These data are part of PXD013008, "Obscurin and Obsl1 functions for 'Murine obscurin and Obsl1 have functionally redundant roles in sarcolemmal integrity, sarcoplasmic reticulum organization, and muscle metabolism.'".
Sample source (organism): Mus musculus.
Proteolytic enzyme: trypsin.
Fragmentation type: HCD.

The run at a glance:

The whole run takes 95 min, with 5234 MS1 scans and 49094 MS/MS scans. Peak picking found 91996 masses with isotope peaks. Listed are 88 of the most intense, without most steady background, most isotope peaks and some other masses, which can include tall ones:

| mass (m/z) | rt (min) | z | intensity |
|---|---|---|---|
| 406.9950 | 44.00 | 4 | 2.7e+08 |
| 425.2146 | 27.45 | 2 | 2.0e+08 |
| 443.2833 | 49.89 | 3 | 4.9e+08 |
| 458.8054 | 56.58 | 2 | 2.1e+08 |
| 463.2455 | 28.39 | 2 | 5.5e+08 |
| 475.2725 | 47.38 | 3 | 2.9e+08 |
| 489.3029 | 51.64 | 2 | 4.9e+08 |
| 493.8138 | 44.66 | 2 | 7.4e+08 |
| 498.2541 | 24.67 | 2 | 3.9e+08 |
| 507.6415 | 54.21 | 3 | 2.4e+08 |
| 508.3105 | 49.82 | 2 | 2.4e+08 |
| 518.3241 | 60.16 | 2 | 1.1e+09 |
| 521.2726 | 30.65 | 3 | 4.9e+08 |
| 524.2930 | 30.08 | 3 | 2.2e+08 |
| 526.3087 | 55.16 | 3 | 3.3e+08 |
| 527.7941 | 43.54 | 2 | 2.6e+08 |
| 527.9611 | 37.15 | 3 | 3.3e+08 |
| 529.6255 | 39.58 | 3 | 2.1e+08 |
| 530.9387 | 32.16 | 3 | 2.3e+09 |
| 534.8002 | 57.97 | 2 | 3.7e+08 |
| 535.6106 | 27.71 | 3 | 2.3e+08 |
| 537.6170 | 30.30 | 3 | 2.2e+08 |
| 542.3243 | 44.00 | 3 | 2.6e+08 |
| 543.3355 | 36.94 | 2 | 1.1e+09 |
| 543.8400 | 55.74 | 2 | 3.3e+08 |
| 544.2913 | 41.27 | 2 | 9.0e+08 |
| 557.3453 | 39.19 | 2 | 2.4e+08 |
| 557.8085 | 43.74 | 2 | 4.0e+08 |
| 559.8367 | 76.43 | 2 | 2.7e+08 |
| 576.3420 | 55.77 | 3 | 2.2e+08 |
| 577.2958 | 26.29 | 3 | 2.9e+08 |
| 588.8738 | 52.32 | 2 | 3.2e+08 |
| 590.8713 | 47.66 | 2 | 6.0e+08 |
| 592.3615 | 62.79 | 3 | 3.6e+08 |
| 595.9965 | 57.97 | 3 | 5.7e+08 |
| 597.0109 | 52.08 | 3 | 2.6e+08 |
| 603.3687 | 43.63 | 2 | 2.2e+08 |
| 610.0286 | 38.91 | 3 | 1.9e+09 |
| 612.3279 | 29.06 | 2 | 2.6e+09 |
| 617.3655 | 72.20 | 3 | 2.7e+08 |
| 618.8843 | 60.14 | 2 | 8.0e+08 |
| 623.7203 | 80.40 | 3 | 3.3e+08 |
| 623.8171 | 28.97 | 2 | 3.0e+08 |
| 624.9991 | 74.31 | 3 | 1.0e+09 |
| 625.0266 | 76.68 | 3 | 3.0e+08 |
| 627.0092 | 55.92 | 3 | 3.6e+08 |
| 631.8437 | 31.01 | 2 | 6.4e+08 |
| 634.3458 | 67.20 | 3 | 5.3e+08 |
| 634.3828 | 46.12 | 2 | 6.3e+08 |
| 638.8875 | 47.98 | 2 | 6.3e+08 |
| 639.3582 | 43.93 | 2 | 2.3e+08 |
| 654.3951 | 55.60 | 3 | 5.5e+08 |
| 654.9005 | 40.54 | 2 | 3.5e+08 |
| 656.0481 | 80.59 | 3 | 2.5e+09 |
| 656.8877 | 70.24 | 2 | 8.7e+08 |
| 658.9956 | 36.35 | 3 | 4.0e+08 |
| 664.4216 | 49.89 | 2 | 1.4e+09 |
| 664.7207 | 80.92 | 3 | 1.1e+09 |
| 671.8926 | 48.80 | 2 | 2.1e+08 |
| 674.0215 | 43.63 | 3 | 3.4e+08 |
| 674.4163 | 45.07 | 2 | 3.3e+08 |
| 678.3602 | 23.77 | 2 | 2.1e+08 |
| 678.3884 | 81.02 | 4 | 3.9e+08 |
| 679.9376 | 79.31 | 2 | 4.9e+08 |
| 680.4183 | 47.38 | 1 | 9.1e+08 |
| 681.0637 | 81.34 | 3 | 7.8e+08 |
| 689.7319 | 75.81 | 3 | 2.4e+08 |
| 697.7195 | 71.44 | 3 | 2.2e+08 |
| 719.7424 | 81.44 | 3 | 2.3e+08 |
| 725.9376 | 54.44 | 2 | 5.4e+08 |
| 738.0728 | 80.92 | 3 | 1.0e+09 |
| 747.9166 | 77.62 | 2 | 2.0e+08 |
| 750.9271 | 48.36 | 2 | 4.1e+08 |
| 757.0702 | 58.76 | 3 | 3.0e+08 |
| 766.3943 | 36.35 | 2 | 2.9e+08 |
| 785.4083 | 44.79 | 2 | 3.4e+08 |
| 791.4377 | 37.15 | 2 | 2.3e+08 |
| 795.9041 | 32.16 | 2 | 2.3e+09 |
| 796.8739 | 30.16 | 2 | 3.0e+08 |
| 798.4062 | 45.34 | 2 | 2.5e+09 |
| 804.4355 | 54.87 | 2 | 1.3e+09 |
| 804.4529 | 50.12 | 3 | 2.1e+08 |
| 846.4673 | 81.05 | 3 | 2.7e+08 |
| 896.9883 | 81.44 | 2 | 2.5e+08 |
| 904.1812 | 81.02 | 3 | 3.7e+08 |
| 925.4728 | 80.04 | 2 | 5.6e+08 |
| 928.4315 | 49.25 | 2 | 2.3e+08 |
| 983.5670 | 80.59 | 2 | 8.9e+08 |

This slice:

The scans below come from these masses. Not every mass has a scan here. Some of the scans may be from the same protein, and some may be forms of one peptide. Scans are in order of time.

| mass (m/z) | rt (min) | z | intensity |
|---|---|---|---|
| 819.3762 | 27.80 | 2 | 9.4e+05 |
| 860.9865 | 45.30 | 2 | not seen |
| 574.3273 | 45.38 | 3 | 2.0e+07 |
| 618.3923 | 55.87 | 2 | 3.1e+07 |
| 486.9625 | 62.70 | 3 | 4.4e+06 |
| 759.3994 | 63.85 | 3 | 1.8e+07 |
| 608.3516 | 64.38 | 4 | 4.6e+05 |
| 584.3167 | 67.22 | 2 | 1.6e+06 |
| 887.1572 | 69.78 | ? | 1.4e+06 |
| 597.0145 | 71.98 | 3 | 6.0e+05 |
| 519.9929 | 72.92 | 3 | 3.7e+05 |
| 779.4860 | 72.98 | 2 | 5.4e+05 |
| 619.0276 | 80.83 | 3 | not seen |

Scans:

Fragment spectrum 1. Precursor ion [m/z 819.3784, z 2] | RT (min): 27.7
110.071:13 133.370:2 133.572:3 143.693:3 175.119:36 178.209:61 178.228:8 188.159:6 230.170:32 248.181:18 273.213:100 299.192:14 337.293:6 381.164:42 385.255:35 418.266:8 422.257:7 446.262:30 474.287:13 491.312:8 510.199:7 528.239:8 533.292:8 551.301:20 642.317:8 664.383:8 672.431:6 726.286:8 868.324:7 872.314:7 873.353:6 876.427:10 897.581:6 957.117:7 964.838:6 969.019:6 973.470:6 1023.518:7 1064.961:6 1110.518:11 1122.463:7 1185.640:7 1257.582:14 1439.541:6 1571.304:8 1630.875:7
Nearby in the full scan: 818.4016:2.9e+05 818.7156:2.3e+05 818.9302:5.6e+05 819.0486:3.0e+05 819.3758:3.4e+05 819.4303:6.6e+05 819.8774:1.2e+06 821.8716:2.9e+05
Leading candidate: (tmt)-C(triox)FSEENHEPLR (90%)
Protein: Vacuolar protein sorting-associated protein 35 (Vps35, Q9EQH3)
Assignments: 110.071: Imm-H; 175.119: y1; 230.170: intact tag; 381.164: b1; 385.255: y3; 528.239: b2; 726.286: b4-H2O; 873.353: b5; 876.427: y7-H2O; 1110.518: y9; 1257.582: y10

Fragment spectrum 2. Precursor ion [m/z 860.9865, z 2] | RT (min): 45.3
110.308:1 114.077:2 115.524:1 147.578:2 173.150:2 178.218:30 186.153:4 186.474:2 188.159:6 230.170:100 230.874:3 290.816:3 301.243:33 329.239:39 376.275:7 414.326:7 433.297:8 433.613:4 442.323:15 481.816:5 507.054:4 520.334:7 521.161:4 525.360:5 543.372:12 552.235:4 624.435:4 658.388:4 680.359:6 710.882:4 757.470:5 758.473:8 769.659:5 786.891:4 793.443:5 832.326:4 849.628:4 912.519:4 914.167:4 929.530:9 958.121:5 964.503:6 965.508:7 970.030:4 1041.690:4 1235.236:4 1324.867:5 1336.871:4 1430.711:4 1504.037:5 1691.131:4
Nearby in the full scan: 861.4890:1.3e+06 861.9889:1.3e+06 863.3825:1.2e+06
Leading candidate: (tmt)-VITVDGNIC(cam)SGK(tmt) (99%)
Protein: NADH dehydrogenase [ubiquinone] 1 alpha subcomplex subunit 10, mitochondrial (Ndufa10, Q99LC3)
Assignments: 230.170: intact tag; 301.243: a1; 329.239: b1; 376.275: y1; 414.326: a2; 433.297: y2; 442.323: b2; 520.334: y3; 525.360: b3-H2O; 543.372: b3; 624.435: b4-H2O; 680.359: y4; 757.470: b5; 793.443: y5; 964.503: y7; 965.508: y7 13C

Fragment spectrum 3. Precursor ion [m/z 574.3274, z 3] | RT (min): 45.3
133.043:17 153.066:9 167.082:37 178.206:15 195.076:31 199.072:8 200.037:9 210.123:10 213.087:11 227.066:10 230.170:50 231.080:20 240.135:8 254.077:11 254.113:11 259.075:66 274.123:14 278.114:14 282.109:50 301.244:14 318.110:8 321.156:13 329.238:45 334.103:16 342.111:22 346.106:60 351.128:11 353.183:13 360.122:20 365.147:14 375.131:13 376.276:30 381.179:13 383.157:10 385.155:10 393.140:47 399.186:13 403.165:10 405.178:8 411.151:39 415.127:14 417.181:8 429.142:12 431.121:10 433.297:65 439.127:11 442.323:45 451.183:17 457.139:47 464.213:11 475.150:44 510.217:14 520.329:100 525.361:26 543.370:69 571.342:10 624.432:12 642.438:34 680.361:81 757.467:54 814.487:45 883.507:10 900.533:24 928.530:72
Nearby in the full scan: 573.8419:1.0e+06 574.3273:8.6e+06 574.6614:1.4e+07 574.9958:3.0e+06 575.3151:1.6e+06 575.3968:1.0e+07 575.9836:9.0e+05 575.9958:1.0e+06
The same neutral mass as scan 2, in a different charge state and at about the same time. The peaks in common include scan 2's b1, b2, b3, b5, y1, y2, y3 and y4.
Leading candidate: (tmt)-VITVDGNIC(cam)SGK(tmt) (99%)
Protein: NADH dehydrogenase [ubiquinone] 1 alpha subcomplex subunit 10, mitochondrial (Ndufa10, Q99LC3)
Assignments: 133.043: Imm-C(cam); 230.170: intact tag; 274.123: int(IC(cam)); 301.244: a1; 329.238: b1; 376.276: y1; 433.297: y2; 442.323: b2; 520.329: y3; 525.361: b3-H2O; 543.370: b3; 624.432: b4-H2O; 642.438: b4; 680.361: y4; 757.467: b5; 814.487: b6; 900.533: a7; 928.530: b7

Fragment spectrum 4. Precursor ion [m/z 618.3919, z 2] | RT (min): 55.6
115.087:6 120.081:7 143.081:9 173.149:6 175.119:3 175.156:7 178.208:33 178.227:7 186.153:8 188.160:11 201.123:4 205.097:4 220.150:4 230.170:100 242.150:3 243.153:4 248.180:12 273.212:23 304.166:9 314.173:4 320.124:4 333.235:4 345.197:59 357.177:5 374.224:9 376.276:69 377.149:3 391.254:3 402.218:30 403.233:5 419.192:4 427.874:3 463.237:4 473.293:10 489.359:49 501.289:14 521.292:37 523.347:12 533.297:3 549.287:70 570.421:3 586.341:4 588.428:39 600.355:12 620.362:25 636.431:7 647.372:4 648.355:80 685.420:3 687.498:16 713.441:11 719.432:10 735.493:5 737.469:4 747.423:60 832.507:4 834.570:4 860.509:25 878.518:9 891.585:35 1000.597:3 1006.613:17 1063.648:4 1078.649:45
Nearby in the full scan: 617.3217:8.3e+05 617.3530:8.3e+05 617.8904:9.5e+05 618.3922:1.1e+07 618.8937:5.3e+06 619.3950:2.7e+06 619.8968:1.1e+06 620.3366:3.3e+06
Leading candidate: (tmt)-DGVVLFK(tmt) (99%)
Protein: Protein disulfide-isomerase (P4hb, P09103)
Assignments: 120.081: Imm-F; 230.170: intact tag; 345.197: b1; 374.224: a2; 376.276: y1; 402.218: b2; 473.293: a3; 501.289: b3; 523.347: y2; 600.355: b4; 636.431: y3; 713.441: b5; 735.493: y4; 834.570: y5; 860.509: b6; 891.585: y6

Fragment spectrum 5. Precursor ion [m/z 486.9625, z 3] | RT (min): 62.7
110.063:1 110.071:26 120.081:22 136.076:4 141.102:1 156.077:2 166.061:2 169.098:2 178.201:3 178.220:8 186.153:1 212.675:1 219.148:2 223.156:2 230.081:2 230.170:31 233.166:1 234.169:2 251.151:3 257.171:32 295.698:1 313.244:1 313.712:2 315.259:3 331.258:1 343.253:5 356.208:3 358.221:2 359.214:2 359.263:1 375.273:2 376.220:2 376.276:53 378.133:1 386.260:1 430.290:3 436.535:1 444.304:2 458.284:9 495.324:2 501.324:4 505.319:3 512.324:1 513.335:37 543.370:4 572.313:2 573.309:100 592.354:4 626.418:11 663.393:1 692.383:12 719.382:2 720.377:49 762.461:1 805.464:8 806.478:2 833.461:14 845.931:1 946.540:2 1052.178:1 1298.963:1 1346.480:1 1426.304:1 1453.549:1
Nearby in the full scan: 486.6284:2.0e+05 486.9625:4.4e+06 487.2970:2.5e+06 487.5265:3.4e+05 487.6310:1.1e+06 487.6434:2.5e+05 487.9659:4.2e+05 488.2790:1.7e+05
Leading candidate: (tmt)-IDDFILHK(tmt) (99%)
Protein: Protein kinase C theta type (Prkcq, Q02111)
Assignments: 110.071: Imm-H; 120.081: Imm-F; 223.156: int(LH-CO); 230.170: intact tag; 251.151: int(LH); 257.171: y2++; 313.712: y3++; 315.259: a1; 343.253: b1; 376.276: y1; 378.133: int(DDF); 430.290: a2; 458.284: b2; 495.324: y2-H2O; 513.335: y2; 573.309: b3; 626.418: y3; 692.383: a4; 720.377: b4; 805.464: a5; 833.461: b5; 946.540: b6

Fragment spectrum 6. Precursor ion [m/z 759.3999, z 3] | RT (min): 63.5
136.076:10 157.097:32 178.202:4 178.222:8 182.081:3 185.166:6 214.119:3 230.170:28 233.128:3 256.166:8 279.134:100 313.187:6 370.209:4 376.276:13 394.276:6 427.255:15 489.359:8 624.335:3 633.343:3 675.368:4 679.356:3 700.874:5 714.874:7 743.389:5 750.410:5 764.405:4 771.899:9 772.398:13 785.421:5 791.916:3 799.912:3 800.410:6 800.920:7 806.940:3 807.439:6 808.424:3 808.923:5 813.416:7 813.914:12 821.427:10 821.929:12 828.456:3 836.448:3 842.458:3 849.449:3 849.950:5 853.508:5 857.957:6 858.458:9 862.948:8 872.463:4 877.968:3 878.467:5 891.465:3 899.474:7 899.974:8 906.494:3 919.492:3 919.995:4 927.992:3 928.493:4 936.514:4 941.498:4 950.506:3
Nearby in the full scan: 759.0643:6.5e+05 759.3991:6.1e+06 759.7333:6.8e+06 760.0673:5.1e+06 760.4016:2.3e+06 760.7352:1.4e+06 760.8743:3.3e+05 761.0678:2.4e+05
Leading candidate: (tmt)-M(ox)FGIQESIQRSGSSM(ox)K(tmt) (30%); other (70%)
Protein: Transcription factor COE1 (Ebf1, Q07802), if the peptide is right
Assignments: 230.170: intact tag; 376.276: y1; 679.356: y4-H2O; 791.916: y12++; 941.498: y15-H2O++; 950.506: y15++

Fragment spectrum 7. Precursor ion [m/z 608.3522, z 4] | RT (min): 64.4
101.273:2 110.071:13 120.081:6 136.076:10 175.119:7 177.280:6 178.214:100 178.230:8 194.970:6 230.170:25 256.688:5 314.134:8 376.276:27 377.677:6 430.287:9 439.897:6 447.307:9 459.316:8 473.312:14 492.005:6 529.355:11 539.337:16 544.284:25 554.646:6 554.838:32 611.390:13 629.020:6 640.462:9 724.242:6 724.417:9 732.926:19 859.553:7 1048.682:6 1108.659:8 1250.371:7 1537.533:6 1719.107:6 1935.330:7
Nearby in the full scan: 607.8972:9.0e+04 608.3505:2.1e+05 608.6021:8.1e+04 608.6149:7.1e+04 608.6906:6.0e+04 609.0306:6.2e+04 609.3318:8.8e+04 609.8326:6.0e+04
Leading candidate: (tmt)-K(tmt)VTSAYLQDIENAYK(tmt) (99%)
Protein: NADH dehydrogenase [ubiquinone] 1 alpha subcomplex subunit 10, mitochondrial (Ndufa10, Q99LC3)
Assignments: 136.076: Imm-Y; 230.170: intact tag; 376.276: y1; 473.312: b5++; 539.337: y2; 554.838: b6++; 611.390: b7++; 724.417: y4; 732.926: b9++; 1108.659: b6

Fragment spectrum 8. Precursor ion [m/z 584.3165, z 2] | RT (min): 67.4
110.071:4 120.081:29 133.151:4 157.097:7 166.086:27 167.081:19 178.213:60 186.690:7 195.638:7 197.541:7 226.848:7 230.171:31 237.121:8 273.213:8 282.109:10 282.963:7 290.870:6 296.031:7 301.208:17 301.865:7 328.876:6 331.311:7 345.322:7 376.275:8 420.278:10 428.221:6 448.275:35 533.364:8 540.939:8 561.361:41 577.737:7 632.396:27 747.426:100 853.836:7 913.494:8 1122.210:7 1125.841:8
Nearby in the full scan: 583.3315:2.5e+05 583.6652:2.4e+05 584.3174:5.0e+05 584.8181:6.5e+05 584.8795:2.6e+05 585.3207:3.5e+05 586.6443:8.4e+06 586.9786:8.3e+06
Leading candidate: (tmt)-AFLADPSAF (99%)
Protein: Large ribosomal subunit protein uL10 (Rplp0, P14869)
Assignments: 120.081: Imm-F; 166.086: y1; 230.171: intact tag; 237.121: y2; 273.213: a1; 301.208: b1; 420.278: a2; 448.275: b2; 533.364: a3; 561.361: b3; 632.396: b4; 747.426: b5; 913.494: b7-H2O

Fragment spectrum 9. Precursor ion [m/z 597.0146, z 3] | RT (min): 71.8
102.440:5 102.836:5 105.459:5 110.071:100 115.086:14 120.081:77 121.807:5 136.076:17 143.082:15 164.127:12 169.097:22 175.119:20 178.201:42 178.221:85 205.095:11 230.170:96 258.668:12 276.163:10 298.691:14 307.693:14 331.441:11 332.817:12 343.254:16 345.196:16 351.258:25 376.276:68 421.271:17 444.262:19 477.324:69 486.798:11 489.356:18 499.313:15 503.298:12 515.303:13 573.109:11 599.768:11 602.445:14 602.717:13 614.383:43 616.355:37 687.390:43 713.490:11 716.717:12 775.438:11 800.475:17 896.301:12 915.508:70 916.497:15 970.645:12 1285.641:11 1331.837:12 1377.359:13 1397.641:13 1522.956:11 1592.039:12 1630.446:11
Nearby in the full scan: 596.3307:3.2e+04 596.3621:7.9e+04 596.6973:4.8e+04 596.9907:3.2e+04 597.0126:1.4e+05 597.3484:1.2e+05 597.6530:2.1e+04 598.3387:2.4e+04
Leading candidate: (tmt)-DVATALDFLHTK(tmt) (99%)
Protein: MAP kinase-interacting serine/threonine-protein kinase 1 (Mknk1, O08605)
Assignments: 110.071: Imm-H; 120.081: Imm-F; 230.170: intact tag; 298.691: y3-H2O++; 307.693: y3++; 345.196: b1; 376.276: y1; 444.262: b2; 477.324: y2; 515.303: b3; 614.383: y3; 616.355: b4; 687.390: b5; 800.475: b6; 915.508: b7

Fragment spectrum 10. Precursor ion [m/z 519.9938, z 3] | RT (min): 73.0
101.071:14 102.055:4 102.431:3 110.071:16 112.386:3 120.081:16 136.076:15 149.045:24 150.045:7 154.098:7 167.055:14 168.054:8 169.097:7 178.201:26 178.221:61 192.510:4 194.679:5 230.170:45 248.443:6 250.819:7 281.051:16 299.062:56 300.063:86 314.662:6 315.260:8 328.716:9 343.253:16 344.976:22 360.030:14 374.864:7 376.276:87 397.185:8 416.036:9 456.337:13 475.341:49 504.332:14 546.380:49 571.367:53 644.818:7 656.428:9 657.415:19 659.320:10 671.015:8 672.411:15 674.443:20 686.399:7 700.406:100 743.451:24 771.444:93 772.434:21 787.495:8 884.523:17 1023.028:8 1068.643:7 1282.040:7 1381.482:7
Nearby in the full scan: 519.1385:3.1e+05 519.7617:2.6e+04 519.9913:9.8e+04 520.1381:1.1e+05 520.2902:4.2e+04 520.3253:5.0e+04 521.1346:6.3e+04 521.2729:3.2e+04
Leading candidate: (tmt)-LLDEAIQAVK(tmt) (99%)
Protein: Vacuolar protein sorting-associated protein 35 (Vps35, Q9EQH3)
Assignments: 101.071: Imm-Q; 102.055: Imm-E; 230.170: intact tag; 315.260: a1; 343.253: b1; 376.276: y1; 456.337: b2; 475.341: y2; 546.380: y3; 571.367: b3; 656.428: y4-H2O; 657.415: y4-NH3; 672.411: a4; 674.443: y4; 700.406: b4; 743.451: a5; 771.444: b5; 884.523: b6

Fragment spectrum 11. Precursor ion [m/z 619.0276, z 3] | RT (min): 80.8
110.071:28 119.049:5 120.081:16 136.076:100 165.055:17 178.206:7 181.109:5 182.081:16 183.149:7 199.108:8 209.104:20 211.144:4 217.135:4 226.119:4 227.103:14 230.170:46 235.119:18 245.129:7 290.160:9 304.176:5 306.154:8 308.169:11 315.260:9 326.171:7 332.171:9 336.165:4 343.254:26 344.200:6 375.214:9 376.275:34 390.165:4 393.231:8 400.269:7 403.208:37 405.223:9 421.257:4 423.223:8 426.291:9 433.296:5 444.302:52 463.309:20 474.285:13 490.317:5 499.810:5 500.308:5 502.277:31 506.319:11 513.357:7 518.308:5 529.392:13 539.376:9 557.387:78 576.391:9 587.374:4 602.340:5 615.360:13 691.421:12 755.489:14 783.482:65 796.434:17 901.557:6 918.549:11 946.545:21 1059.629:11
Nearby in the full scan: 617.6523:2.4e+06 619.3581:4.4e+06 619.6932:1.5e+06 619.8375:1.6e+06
Leading candidate: (tmt)-LTLPEYLPPHAVIY (90%)
Protein: NADH dehydrogenase [ubiquinone] 1 alpha subcomplex subunit 10, mitochondrial (Ndufa10, Q99LC3)
Assignments: 110.071: Imm-H; 136.076: Imm-Y; 181.109: int(HA-CO); 182.081: y1; 183.149: int(LP-CO); 199.108: int(PE-CO); 209.104: int(HA); 211.144: int(LP); 227.103: int(PE); 230.170: intact tag; 235.119: int(PH); 306.154: int(PHA); 308.169: int(HAV); 315.260: a1; 332.171: int(PPH); 343.254: b1; 390.165: int(PEY); 403.208: int(PPHA); 405.223: int(PHAV); 421.257: int(HAVI); 426.291: b2-H2O; 444.302: b2; 502.277: int(PPHAV); 518.308: int(PHAVI); 529.392: a3; 539.376: b3-H2O; 557.387: b3; 615.360: int(PPHAVI); 755.489: a5; 783.482: b5; 796.434: y7; 918.549: a6; 946.545: b6; 1059.629: b7

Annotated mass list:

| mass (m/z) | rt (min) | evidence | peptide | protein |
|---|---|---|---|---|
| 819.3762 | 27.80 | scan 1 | (tmt)-C(triox)FSEENHEPLR | Vps35 |
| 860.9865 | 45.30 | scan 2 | (tmt)-VITVDGNIC(cam)SGK(tmt) | Ndufa10 |
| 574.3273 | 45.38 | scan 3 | (tmt)-VITVDGNIC(cam)SGK(tmt) | Ndufa10 |
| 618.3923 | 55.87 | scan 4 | (tmt)-DGVVLFK(tmt) | P4hb |
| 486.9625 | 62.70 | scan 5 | (tmt)-IDDFILHK(tmt) | Prkcq |
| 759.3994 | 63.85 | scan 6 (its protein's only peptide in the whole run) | (tmt)-M(ox)FGIQESIQRSGSSM(ox)K(tmt) (only a guess) | Ebf1, if the peptide is right (rests on one peptide) |
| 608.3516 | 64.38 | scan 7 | (tmt)-K(tmt)VTSAYLQDIENAYK(tmt) | Ndufa10 |
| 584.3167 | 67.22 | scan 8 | (tmt)-AFLADPSAF | Rplp0 |
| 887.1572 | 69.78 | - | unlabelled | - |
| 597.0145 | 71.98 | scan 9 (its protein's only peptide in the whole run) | (tmt)-DVATALDFLHTK(tmt) | Mknk1 (rests on one peptide) |
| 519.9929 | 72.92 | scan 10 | (tmt)-LLDEAIQAVK(tmt) | Vps35 |
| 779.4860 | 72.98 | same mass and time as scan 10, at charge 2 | (tmt)-LLDEAIQAVK(tmt) | Vps35 |
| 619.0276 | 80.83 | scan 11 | (tmt)-LTLPEYLPPHAVIY | Ndufa10 |

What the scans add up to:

- Scans 1 and 10: 2 peptides of Vacuolar protein sorting-associated protein 35 (Vps35, Q9EQH3). These scans cover residues 15-24 and 640-650 of its 796 residues.
- Scans 2, 3, 7 and 11: 3 peptides of NADH dehydrogenase [ubiquinone] 1 alpha subcomplex subunit 10, mitochondrial (Ndufa10, Q99LC3). These scans cover residues 59-70, 193-206 and 228-242 of its 355 residues.